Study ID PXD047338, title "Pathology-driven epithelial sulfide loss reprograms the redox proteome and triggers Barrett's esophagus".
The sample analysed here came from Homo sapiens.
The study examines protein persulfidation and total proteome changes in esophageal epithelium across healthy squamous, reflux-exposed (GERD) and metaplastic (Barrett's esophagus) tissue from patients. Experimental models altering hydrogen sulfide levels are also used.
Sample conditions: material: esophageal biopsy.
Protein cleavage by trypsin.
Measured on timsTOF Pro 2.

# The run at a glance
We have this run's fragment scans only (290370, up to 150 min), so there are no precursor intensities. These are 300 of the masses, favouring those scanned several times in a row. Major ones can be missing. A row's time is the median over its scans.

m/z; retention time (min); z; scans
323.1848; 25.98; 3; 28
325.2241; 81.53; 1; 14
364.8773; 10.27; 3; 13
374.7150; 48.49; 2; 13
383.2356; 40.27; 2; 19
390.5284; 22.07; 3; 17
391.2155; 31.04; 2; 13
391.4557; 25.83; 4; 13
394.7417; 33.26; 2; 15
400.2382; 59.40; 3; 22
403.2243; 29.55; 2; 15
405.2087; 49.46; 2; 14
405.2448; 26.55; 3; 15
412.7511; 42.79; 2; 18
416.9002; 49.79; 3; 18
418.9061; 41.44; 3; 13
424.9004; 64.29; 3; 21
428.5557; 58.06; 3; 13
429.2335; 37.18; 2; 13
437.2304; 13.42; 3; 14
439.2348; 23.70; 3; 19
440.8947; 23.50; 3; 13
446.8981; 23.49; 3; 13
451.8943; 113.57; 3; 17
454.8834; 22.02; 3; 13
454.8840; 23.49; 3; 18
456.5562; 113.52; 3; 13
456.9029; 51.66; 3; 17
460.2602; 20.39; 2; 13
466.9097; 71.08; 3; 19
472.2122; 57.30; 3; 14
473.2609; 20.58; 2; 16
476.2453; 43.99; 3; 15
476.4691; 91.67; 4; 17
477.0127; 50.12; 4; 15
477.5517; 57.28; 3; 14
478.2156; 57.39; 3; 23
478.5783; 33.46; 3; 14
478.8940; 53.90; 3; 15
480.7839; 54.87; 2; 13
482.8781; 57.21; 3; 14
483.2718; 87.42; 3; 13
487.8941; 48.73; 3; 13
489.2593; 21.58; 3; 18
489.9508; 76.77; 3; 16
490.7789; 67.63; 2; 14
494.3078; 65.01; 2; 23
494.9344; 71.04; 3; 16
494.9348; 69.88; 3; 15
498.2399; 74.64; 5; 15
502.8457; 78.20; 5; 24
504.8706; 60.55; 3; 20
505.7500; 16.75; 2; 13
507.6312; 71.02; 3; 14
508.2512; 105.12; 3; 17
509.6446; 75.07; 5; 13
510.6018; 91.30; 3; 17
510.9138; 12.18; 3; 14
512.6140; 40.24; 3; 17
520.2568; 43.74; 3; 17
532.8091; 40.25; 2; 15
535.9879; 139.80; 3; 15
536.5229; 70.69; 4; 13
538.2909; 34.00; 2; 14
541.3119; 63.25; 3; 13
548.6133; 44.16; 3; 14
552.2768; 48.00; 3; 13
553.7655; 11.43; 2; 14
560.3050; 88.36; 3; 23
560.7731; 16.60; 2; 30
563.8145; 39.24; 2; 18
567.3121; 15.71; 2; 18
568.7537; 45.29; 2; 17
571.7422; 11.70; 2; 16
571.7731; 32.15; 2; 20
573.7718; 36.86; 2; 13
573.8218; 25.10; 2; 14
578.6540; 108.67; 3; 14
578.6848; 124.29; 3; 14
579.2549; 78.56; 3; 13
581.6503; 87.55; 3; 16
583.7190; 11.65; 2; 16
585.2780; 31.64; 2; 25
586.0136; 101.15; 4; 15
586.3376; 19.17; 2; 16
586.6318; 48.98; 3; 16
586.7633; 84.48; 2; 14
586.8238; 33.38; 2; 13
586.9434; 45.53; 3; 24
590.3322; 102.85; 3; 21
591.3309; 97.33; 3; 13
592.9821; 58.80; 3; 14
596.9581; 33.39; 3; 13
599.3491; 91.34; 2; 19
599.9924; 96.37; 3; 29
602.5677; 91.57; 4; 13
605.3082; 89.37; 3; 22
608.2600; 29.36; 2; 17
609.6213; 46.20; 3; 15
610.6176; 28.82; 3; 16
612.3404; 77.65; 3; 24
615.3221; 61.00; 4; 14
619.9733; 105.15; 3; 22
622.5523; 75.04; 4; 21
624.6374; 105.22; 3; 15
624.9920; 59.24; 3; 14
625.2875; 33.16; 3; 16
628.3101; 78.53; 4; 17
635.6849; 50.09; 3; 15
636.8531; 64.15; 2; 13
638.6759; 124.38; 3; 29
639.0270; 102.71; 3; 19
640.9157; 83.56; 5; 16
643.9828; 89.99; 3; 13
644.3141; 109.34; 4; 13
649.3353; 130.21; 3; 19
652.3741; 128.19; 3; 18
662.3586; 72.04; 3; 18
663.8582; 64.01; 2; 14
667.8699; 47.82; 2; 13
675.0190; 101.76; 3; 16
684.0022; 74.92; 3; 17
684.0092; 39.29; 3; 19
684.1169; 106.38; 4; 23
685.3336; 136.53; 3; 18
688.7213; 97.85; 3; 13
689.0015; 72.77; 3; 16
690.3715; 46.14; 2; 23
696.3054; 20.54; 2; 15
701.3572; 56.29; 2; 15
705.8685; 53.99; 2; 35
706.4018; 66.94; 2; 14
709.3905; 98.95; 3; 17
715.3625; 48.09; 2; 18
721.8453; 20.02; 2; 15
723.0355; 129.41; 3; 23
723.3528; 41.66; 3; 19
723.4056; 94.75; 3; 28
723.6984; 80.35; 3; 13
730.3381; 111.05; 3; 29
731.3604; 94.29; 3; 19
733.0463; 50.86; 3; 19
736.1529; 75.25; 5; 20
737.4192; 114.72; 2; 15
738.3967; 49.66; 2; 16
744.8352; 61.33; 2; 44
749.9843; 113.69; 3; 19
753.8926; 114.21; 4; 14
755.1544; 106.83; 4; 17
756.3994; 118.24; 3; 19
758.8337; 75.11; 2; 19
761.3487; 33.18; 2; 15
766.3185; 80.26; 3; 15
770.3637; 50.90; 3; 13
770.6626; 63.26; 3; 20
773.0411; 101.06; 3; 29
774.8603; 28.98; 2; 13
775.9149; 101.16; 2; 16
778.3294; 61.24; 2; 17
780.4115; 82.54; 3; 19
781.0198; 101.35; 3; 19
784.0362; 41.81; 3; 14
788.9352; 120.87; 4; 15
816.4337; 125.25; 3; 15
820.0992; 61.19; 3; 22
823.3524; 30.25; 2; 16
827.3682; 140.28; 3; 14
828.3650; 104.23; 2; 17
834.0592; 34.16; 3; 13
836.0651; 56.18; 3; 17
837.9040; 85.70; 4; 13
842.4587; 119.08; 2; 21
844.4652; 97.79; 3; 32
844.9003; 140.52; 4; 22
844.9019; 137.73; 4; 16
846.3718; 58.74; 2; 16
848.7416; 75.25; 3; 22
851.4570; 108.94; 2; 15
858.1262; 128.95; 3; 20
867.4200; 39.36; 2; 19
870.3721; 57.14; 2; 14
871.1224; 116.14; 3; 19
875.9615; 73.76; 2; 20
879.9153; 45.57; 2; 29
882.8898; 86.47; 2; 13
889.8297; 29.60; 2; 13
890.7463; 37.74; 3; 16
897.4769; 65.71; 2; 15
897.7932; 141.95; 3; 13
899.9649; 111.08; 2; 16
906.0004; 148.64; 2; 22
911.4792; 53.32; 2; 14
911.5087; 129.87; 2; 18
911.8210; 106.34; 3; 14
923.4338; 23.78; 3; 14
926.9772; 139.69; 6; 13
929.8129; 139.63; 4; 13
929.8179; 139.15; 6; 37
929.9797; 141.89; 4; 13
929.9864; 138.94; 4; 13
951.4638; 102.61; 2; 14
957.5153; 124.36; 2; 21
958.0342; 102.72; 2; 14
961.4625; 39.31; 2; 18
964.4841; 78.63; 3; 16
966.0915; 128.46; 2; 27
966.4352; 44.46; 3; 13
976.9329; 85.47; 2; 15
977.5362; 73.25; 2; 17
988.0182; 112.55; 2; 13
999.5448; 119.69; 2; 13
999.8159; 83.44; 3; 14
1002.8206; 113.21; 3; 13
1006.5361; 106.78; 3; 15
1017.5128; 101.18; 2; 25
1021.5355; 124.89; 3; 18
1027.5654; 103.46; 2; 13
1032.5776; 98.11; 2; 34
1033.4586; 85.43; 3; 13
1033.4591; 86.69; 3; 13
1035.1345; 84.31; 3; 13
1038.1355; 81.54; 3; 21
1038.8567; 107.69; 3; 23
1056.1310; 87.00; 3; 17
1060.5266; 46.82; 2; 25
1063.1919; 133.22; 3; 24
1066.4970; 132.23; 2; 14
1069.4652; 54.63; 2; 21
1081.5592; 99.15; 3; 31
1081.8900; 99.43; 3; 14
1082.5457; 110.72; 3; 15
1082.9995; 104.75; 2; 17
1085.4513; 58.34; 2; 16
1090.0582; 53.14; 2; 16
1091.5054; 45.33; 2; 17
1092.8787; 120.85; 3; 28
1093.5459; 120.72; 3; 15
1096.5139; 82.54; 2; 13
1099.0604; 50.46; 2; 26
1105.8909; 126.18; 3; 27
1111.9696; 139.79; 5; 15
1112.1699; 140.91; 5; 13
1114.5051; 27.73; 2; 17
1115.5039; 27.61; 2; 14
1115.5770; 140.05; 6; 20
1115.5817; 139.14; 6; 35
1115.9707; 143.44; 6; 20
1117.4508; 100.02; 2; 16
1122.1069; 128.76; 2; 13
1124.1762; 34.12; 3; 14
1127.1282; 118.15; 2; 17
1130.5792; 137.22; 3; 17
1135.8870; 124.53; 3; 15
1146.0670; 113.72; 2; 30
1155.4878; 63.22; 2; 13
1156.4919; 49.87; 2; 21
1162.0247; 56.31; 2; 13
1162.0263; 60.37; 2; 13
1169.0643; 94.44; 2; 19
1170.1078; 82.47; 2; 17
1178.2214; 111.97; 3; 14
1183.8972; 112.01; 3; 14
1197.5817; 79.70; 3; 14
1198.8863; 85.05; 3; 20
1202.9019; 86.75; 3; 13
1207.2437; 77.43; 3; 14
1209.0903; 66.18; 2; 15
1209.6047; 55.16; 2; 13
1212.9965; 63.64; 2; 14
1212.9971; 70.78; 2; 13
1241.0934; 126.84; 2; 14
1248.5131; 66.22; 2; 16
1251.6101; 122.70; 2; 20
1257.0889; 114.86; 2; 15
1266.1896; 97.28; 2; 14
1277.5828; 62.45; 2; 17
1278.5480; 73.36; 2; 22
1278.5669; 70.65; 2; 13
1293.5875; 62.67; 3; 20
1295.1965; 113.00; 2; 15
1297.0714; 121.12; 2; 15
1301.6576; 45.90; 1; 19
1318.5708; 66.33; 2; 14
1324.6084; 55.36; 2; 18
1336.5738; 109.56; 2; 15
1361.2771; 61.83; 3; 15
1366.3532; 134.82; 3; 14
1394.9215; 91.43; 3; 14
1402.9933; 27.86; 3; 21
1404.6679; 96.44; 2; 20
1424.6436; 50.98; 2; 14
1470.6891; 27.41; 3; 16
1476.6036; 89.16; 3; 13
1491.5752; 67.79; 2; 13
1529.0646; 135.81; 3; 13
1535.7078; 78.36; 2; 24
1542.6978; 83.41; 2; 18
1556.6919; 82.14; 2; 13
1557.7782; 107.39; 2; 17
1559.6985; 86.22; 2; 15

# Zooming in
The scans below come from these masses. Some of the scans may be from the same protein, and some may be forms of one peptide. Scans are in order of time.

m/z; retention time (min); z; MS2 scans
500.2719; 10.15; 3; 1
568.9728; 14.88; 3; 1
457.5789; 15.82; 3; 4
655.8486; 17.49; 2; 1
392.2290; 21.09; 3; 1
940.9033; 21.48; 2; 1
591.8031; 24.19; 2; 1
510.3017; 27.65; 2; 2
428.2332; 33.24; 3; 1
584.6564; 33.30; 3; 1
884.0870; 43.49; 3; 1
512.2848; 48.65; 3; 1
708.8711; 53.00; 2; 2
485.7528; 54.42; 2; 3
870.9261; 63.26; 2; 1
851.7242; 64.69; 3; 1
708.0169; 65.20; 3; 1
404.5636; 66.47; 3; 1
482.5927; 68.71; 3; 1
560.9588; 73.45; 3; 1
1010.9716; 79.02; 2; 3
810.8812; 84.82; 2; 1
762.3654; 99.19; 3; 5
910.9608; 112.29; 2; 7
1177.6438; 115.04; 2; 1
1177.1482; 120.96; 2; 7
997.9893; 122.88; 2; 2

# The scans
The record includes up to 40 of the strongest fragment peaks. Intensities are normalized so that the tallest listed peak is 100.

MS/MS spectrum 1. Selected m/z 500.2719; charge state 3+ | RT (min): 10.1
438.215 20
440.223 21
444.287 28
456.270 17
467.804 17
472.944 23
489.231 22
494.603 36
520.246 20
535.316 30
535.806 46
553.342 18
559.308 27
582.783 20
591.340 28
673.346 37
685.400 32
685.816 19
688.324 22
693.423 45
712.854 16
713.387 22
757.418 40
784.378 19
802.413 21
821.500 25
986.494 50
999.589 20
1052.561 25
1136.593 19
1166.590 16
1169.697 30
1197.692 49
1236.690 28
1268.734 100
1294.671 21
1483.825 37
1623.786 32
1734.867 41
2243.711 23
Ion assignments:
ion	m/z
y6	757.418
y9++	535.316
y10	1197.692
y11	1268.734
y12++	685.400
y6-CH4SO	693.423
precursor-NH3+++	494.603
Rank 1: ETAQAIKGM(ox)HIRK
How sure: strong

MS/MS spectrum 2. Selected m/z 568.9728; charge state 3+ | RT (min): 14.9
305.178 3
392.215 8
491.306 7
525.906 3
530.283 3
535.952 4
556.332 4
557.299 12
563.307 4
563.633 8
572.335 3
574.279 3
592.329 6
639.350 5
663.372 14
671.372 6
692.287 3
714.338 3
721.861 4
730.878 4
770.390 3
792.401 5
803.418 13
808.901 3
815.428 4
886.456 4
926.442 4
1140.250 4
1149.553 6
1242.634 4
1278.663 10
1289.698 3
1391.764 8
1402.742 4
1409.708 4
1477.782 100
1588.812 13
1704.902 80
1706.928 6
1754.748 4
Ion assignments:
ion	m/z
y3	305.178
y4	392.215
y6	592.329
y7	663.372
y8	792.401
y11	1149.553
y12++	639.350
y14	1477.782
y15++	803.418
y15+++	535.952
b6	671.372
b10++	557.299
y14-NH3++	730.878
y15-NH3	1588.812
precursor-NH3+++	563.307
precursor	1704.902
Rank 1: VQSLKDKNEATVSTGK
How sure: very strong

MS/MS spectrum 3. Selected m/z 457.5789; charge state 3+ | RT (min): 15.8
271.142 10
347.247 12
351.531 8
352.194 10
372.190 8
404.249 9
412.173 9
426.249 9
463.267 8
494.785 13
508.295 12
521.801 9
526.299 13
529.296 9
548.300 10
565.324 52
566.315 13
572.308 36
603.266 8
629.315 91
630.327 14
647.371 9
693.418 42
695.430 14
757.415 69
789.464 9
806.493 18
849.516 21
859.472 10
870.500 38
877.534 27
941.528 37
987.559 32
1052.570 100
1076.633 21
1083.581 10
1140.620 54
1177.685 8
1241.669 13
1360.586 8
Ion assignments:
ion	m/z
y5	629.315
y6	757.415
y7	870.500
y8	941.528
y10	1140.620
y11	1241.669
y4-CH4SO	508.295
y7-CH4SO	806.493
y8-CH4SO	877.534
y9-NH3	1052.570
y10-CH4SO	1076.633
b4-H2O	412.173
Rank 1: ETAQAIKGM(ox)HIR
How sure: very strong

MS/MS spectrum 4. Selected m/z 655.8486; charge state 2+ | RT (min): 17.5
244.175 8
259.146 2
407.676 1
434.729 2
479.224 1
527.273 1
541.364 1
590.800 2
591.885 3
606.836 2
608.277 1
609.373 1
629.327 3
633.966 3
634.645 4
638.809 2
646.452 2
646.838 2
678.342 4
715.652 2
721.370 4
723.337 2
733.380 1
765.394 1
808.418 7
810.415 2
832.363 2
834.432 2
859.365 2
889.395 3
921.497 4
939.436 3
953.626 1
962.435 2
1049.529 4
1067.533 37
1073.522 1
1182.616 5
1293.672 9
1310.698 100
Ion assignments:
ion	m/z
y7	808.418
y8	921.497
y11	1182.616
b10	1067.533
b10-H2O	1049.529
precursor-H2O++	646.838
precursor	1310.698
Rank 1: KSSSISSFKDPK
How sure: strong

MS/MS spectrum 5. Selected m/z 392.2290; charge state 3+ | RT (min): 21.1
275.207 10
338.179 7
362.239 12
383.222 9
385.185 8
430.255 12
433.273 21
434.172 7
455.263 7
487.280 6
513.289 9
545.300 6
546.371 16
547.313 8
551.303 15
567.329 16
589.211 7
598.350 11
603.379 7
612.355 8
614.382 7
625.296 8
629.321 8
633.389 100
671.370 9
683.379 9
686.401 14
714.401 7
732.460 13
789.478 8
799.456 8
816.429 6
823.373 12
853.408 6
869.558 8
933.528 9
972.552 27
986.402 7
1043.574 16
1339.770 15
Ion assignments:
ion	m/z
y2	275.207
y3	362.239
y4	433.273
y6	633.389
y7	732.460
y8	789.478
y10	933.528
b7	629.321
y11-H2O	1043.574
Rank 1: LQGSGVSLASKK
How sure: very strong

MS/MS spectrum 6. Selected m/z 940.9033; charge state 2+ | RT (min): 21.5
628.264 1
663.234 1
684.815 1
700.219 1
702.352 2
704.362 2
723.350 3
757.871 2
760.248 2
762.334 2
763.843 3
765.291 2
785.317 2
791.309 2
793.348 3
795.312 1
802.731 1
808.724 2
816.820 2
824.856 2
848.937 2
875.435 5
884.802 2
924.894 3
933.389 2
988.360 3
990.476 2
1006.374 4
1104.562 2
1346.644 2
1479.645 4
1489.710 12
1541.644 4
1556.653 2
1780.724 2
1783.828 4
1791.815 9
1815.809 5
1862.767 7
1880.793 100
Ion assignments:
ion	m/z
y6	704.362
y8	875.435
y9	990.476
y12	1346.644
b6	663.234
b9	1006.374
y15-NH3++	824.856
b7-H2O	760.248
b9-H2O	988.360
b15-CH4SO	1541.644
precursor	1880.793
Rank 1: SQGDM(ox)QDLN(deam)GNNQSVTR
How sure: moderate

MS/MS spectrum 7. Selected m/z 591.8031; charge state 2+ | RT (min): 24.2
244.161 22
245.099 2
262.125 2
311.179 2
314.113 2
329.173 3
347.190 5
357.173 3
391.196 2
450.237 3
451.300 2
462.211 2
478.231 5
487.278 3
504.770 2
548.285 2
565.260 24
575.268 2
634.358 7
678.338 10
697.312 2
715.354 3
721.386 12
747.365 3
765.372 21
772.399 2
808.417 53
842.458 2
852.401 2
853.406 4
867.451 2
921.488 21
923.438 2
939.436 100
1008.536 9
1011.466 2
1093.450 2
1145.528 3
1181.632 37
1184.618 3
Relative to scan 4, the neutral mass is about 128.09 Da lighter. Shared peaks include that scan's y7 and y8. Moved by the same mass: scan 4's b10 to 939.436 (b9 here).
Ion assignments:
ion	m/z
y2	244.161
y4	487.278
y5	634.358
y6	721.386
y7	808.417
y8	921.488
y9	1008.536
y9++	504.770
y10++	548.285
b5	462.211
b9	939.436
b4-H2O	357.173
internal-FKD	391.196
internal-SFKD	478.231
Rank 1: SSSISSFKDPK
How sure: very strong

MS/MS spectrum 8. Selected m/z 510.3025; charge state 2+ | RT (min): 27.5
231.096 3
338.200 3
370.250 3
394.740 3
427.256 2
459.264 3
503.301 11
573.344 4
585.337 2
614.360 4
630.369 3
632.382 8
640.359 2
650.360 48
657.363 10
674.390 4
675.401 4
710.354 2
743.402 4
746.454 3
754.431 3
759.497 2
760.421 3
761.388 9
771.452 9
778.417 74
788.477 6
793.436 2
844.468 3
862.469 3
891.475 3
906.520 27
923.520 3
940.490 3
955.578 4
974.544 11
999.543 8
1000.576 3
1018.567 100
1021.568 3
Ion assignments:
ion	m/z
y4	503.301
y5	650.360
y6	778.417
y7	906.520
b3	370.250
y6-H2O	760.421
y6-NH3	761.388
Rank 1: IKQFLQSR
How sure: very strong

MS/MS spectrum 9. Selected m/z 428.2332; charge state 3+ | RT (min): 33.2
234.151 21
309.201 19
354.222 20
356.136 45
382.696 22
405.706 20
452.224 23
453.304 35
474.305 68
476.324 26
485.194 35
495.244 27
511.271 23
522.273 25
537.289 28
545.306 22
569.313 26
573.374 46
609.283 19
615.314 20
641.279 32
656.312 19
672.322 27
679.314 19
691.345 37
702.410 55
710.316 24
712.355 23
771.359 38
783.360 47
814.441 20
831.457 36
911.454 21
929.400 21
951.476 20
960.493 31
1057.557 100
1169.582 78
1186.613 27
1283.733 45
Ion assignments:
ion	m/z
y4	474.305
y5	573.374
y6	702.410
y7	831.457
y8	960.493
y9	1057.557
y7-NH3	814.441
Rank 1: PKPEEEVAQKK
How sure: very strong

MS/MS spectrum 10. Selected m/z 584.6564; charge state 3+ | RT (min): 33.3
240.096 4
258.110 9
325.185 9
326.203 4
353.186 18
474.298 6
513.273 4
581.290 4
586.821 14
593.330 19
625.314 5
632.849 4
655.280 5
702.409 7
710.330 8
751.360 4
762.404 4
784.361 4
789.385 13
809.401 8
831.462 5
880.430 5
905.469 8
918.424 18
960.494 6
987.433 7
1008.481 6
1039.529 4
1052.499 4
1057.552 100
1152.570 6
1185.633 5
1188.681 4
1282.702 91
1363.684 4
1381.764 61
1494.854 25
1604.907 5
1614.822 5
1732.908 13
Against scan 9, this peptide measures about 469.27 Da heavier. Shared peaks include that scan's y4, y6, y7, y8 and y9.
Ion assignments:
ion	m/z
y4	474.298
y6	702.409
y7	831.462
y8	960.494
y9	1057.552
y10	1185.633
y10++	593.330
y11	1282.702
y12	1381.764
y13	1494.854
b2	258.110
y9-H2O	1039.529
y11-H2O++	632.849
y14-H2O	1604.907
b2-H2O	240.096
b3-H2O	353.186
b10-H2O++	581.290
internal-PKPEEE	710.330
Rank 1: EQIVPKPEEEVAQKK
How sure: very strong

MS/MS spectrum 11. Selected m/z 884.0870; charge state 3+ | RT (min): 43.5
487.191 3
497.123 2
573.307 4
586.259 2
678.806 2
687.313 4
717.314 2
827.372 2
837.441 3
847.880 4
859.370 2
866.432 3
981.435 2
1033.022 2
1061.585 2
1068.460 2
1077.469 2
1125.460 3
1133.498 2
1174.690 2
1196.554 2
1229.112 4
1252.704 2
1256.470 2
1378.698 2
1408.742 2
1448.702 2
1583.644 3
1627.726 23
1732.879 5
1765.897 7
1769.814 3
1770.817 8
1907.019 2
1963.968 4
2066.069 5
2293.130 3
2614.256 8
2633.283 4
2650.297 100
Ion assignments:
ion	m/z
y11	1061.585
y12	1174.690
y20	1963.968
y21++	1033.022
y23	2293.130
b4	487.191
b5	586.259
b6	687.313
b16++	859.370
precursor	2650.297
Rank 1: GHYEVTGSDDETGKLQGSGVSLASKK
How sure: strong

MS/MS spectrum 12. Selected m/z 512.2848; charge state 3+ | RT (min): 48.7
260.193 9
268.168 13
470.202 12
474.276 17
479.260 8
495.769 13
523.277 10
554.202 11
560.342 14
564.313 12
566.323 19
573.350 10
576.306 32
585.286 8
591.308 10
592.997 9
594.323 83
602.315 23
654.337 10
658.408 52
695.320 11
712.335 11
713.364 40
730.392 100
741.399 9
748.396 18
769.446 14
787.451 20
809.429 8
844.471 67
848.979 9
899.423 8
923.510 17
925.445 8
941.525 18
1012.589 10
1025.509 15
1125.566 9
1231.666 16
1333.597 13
Ion assignments:
ion	m/z
y2	260.193
y6	658.408
y7	787.451
y8	844.471
y9	941.525
b6	594.323
b8	748.396
y7-H2O	769.446
y9-H2O	923.510
b6-H2O	576.306
b8-H2O	730.392
a6	566.323
Rank 1: (pyro)-EVAKPSPGEGEVLLK
How sure: very weak

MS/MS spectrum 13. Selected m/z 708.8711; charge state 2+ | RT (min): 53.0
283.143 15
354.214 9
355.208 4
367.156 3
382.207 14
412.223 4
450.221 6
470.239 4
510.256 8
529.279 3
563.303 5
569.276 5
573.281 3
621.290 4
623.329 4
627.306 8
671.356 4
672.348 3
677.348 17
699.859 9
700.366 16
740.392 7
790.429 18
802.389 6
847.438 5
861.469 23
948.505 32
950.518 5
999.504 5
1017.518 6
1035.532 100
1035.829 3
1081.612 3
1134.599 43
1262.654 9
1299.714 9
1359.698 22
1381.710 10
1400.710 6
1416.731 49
Ion assignments:
ion	m/z
y4	450.221
y5	563.303
y6	677.348
y7	790.429
y8	861.469
y9	948.505
y10	1035.532
y11	1134.599
y12	1262.654
y13	1359.698
b3	283.143
b4	382.207
b7	627.306
b8	740.392
y10-H2O	1017.518
y12-NH3++	623.329
y13-H2O++	671.356
a4	354.214
precursor-H2O++	699.859
precursor-NH3++	700.366
precursor	1416.731
Rank 1: GPQVSSALNLDTSK
How sure: very strong

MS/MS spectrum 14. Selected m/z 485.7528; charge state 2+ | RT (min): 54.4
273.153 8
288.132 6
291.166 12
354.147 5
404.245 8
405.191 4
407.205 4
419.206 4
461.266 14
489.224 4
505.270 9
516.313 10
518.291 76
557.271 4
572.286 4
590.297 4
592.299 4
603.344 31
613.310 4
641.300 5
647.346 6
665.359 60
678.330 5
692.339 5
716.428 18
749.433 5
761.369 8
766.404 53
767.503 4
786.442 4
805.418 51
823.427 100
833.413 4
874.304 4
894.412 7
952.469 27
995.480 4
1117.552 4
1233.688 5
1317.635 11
Ion assignments:
ion	m/z
y3	291.166
y4	404.245
y5	461.266
y6	518.291
y7	665.359
y8	766.404
y9	823.427
y3-H2O	273.153
y7-H2O	647.346
y9-H2O	805.418
b3-H2O	288.132
Rank 1: FGTFGGLGSK
How sure: very strong

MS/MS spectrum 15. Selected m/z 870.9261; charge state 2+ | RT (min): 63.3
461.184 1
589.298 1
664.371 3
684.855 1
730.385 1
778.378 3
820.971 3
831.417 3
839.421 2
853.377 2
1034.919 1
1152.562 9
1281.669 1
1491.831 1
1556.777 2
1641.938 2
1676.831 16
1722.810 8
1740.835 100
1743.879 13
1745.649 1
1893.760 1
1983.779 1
Ion assignments:
ion	m/z
y6	664.371
y10	1152.562
y13++	778.378
b4	461.184
precursor	1740.835
Rank 1: GQM(ox)QKPFEDASFALR
How sure: strong

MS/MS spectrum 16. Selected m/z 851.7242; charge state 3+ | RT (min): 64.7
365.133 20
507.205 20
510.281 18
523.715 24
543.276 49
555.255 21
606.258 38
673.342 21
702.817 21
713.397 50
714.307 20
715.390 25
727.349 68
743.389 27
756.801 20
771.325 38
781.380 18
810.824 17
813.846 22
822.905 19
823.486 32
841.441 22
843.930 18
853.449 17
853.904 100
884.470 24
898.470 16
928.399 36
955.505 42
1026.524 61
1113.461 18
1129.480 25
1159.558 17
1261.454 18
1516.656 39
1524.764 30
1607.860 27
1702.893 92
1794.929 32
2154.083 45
Ion assignments:
ion	m/z
y7	713.397
y9	841.441
y10	898.470
y11	955.505
y12	1026.524
y17++	727.349
y18	1524.764
b8	928.399
b5-NH3	606.258
Rank 1: SM(ox)FLQM(ox)GTTAGPSGEAGGGAGLAEAPR
How sure: strong

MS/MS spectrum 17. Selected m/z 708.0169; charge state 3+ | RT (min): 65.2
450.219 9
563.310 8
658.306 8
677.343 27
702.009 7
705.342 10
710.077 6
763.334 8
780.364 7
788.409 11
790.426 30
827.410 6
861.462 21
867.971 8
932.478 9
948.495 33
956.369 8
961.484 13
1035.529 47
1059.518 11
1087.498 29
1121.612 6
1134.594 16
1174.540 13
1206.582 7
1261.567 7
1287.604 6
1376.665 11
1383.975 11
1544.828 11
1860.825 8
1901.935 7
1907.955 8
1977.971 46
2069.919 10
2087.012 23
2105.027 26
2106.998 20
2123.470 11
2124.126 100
Relative to scan 13, the neutral mass is about 705.30 Da heavier. Recurring here: scan 13's y4, y5, y6, y7, y8, y9, y10 and y11. Moved by the same mass: that scan's b4 to 1087.498 (b11 here).
Ion assignments:
ion	m/z
y4	450.219
y5	563.310
y6	677.343
y7	790.426
y8	861.462
y9	948.495
y10	1035.529
y11	1134.594
y15	1544.828
y17++	932.478
y19	1977.971
b8	763.334
b11	1087.498
b12	1174.540
b13	1261.567
b16++	780.364
b14-NH3++	658.306
a11	1059.518
precursor-H2O+++	702.009
Rank 1: GSGGEW(kyn)KGPQVSSALNLDTSK
How sure: strong

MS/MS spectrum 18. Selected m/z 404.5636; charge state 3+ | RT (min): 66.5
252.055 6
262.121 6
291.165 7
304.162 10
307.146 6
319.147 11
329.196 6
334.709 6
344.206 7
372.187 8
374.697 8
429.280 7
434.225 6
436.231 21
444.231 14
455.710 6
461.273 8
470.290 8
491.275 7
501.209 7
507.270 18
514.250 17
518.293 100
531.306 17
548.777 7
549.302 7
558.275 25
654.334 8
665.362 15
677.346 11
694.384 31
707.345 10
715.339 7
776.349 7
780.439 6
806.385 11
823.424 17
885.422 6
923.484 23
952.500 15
Against scan 14, this peptide measures about 241.18 Da heavier. Shared peaks include scan 14's y3, y5, y6, y7 and y9.
Ion assignments:
ion	m/z
y3	291.165
y5	461.273
y6	518.293
y7	665.362
y9	823.424
b6	694.384
y8-H2O++	374.697
y10-H2O	952.500
Rank 1: LKFGTFGGLGSK
How sure: strong

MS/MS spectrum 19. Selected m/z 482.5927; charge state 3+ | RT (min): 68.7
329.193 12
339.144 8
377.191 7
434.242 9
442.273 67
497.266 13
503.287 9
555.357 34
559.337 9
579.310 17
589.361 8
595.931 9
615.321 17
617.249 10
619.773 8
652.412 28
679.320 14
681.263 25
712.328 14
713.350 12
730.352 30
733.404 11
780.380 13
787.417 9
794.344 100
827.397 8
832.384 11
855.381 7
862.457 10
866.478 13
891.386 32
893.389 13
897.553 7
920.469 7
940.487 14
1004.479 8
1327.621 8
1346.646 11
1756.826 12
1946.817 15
Ion assignments:
ion	m/z
y3	329.193
y4	442.273
y5	555.357
y6	652.412
b5	679.320
b6	794.344
b7	891.386
b8	1004.479
b5-CH4SO	615.321
b7-CH4SO	827.397
b8-CH4SO	940.487
Rank 1: LM(ox)RFDDPLLGPR
How sure: strong

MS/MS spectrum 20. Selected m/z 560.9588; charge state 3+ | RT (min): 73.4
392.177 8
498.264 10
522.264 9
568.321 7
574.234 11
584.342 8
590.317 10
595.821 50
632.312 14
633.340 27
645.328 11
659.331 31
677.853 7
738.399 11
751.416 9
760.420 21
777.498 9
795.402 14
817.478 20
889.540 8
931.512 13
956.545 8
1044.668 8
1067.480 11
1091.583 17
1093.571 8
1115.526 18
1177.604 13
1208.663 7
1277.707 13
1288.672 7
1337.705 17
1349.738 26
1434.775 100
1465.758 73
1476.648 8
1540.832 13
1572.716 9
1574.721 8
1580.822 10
Ion assignments:
ion	m/z
y6	760.420
y9	1091.583
y10++	595.821
y11	1337.705
y12	1434.775
y8-CH4SO	956.545
Rank 1: VM(ox)PFVAM(ox)IKENLEK
How sure: strong

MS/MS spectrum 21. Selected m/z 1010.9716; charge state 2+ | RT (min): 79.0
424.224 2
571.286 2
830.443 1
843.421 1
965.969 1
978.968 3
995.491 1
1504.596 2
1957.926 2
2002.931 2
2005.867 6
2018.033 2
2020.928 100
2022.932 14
Ion assignments:
ion	m/z
y3	424.224
y4	571.286
b7	830.443
precursor-CH4SO++	978.968
precursor	2020.928
Rank 1: M(ox)KVVENLQDDFDFNYK
How sure: weak

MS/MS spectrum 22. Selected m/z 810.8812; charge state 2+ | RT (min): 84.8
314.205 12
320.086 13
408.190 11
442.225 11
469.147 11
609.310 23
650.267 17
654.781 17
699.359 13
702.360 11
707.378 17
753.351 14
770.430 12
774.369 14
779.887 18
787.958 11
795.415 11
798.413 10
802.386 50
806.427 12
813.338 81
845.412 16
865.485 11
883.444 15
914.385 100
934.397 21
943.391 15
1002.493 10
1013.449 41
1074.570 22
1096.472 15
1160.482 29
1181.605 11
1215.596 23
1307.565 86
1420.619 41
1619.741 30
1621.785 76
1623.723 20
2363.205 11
Ion assignments:
ion	m/z
y6	650.267
y7	813.338
y8	914.385
y9	1013.449
y10	1160.482
y11	1307.565
y12	1420.619
b3	314.205
b6	707.378
internal-LFM(ox)	408.190
Rank 1: SLLFM(ox)VTYDDGSTR
How sure: very strong

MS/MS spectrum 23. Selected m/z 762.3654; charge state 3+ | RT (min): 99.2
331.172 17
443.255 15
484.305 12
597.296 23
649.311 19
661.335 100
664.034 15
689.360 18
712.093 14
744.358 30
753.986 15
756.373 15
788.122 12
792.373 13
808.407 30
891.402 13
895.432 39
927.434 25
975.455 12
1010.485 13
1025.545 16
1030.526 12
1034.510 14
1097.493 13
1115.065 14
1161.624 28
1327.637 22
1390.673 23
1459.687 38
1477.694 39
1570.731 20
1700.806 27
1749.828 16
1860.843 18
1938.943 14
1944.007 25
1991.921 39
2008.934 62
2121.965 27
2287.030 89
Ion assignments:
ion	m/z
y5	661.335
y5++	331.172
y6	808.407
y7	895.432
y9	1097.493
y16	2008.934
b8	1025.545
b11	1390.673
b12	1477.694
y16-NH3	1991.921
b12-H2O	1459.687
precursor-H2O+++	756.373
Rank 1: YLEQLHQLYSDSFPM(ox)ELR
How sure: strong

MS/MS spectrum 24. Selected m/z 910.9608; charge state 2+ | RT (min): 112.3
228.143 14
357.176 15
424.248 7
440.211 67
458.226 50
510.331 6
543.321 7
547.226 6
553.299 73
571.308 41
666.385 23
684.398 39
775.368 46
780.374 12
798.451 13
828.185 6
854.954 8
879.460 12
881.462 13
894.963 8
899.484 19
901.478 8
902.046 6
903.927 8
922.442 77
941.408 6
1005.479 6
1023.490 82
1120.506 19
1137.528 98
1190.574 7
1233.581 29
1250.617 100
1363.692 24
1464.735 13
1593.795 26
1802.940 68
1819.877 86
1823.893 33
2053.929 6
Ion assignments: nothing assigned
Rank 1: no peptide assigned

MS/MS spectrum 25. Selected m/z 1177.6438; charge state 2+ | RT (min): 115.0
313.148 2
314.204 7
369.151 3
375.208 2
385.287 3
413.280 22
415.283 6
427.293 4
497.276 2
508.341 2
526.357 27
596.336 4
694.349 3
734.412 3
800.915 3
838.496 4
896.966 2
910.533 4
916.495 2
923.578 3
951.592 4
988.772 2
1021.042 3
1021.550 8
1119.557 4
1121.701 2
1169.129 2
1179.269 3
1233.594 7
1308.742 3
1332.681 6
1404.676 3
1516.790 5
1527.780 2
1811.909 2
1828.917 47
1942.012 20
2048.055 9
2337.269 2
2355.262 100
Ion assignments:
ion	m/z
y11	1119.557
y12	1233.594
y13	1332.681
y15	1516.790
y18	1828.917
y19	1942.012
y20++	1021.042
b3	314.204
b4	413.280
b5	526.357
b8	838.496
b9	951.592
b11	1121.701
y16-NH3++	800.915
y18-NH3	1811.909
b5-H2O	508.341
precursor-NH3++	1169.129
internal-PNT	313.148
internal-PNTLAV	596.336
Rank 1: SLLVIPNTLAVNAAQ(deam)DSTDLVAK
How sure: moderate
Runners-up: SLLVIPNTLAVN(deam)AAQDSTDLVAK [very weak]

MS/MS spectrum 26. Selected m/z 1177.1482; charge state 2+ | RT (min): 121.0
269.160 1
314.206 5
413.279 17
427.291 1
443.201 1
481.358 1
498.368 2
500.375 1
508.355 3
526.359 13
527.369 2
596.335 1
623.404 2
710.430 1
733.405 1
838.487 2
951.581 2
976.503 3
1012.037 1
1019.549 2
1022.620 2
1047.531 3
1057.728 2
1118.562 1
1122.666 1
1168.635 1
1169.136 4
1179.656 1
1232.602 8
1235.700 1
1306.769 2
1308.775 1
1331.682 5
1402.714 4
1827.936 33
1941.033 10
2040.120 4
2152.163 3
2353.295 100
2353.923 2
Ion assignments:
ion	m/z
y7	733.405
y9	976.503
y10	1047.531
y11	1118.562
y12	1232.602
y13	1331.682
y14	1402.714
y18	1827.936
y19	1941.033
y20	2040.120
b3	314.206
b4	413.279
b5	526.359
b6	623.404
b8	838.487
b9	951.581
b10	1022.620
b13	1306.769
y20-NH3++	1012.037
b5-H2O	508.355
precursor-NH3++	1168.635
precursor	2353.295
internal-PNTLAV	596.335
precursor-NH3++ isotope	1169.136
Rank 1: SLLVIPNTLAVNAAQDSTDLVAK
How sure: very strong

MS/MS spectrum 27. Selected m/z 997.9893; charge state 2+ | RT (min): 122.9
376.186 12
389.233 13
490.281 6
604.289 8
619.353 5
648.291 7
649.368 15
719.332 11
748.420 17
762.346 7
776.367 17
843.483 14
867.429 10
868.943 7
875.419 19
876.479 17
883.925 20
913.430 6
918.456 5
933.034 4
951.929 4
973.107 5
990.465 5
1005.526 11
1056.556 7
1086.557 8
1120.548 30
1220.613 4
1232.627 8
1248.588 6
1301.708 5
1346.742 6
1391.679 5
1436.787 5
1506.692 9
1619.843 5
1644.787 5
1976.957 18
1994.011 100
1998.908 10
Ion assignments:
ion	m/z
y3	389.233
y5	649.368
y6	748.420
y7	876.479
y8	1005.526
y9	1120.548
y12	1391.679
y13	1506.692
y15++	883.925
b3	376.186
b5	604.289
b6	719.332
b8	875.419
y9-CH4SO	1056.556
Rank 1: DIFLDDGVDEQVLM(ox)ELK
How sure: very strong

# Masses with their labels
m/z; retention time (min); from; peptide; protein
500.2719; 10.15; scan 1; ETAQAIKGM(ox)HIRK; RPL17
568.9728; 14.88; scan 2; VQSLKDKNEATVSTGK; HBS1L
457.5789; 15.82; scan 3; ETAQAIKGM(ox)HIR; RPL17
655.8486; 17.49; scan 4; KSSSISSFKDPK; LCP1
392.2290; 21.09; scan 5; LQGSGVSLASKK; AHNAK
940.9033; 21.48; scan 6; SQGDM(ox)QDLN(deam)GNNQSVTR (uncertain); STAT3, if the peptide is right
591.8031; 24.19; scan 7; SSSISSFKDPK; LCP1
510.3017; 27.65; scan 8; IKQFLQSR; STAT3
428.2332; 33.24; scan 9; PKPEEEVAQKK; RPL17
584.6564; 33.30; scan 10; EQIVPKPEEEVAQKK; RPL17
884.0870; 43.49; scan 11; GHYEVTGSDDETGKLQGSGVSLASKK; AHNAK
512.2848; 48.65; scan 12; (pyro)-EVAKPSPGEGEVLLK (only a guess); TP53I3, if the peptide is right
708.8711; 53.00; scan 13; GPQVSSALNLDTSK; AHNAK
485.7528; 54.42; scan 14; FGTFGGLGSK; AHNAK
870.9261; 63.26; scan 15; GQM(ox)QKPFEDASFALR; PIN1
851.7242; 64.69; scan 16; SM(ox)FLQM(ox)GTTAGPSGEAGGGAGLAEAPR; PPP1R9B
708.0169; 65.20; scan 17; GSGGEW(kyn)KGPQVSSALNLDTSK; AHNAK
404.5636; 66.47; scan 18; LKFGTFGGLGSK; AHNAK
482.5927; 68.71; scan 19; LM(ox)RFDDPLLGPR; LARS1
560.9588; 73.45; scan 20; VM(ox)PFVAM(ox)IKENLEK; LARS1
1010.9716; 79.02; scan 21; M(ox)KVVENLQDDFDFNYK (uncertain); STAT3, if the peptide is right
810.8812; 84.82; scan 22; SLLFM(ox)VTYDDGSTR; FAM3B
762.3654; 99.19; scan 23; YLEQLHQLYSDSFPM(ox)ELR; STAT3
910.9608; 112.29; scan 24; not assigned; -
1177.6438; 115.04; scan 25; SLLVIPNTLAVNAAQ(deam)DSTDLVAK (uncertain); TCP1, if the peptide is right
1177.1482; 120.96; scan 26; SLLVIPNTLAVNAAQDSTDLVAK; TCP1
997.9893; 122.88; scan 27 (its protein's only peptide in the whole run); DIFLDDGVDEQVLM(ox)ELK; GTF2A1 (rests on one peptide)

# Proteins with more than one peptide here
- Scans 1, 3, 9 and 10: 4 peptides of Large ribosomal subunit protein uL22 (RPL17, P18621). These scans cover residues 31-43 and 154-168 of its 184 residues.
- Scans 4 and 7: 2 peptides of Plastin-2 (LCP1, P13796). These scans cover residues 534-545 of its 627 residues.
- Scans 5, 11, 13, 14, 17 and 18: 6 peptides of Neuroblast differentiation-associated protein AHNAK (AHNAK, Q09666). These scans cover residues 5592-5612, 5820-5831 and 5834-5859 of its 5890 residues.
- Scans 8 and 23: 2 peptides of Signal transducer and activator of transcription 3 (STAT3, P40763). These scans cover residues 14-31 and 86-93 of its 770 residues. Scans 6 and 21 may belong here too.
- Scans 19 and 20: 2 peptides of Leucine--tRNA ligase, cytoplasmic (LARS1, Q9P2J5). These scans cover residues 989-1002 and 1115-1126 of its 1176 residues.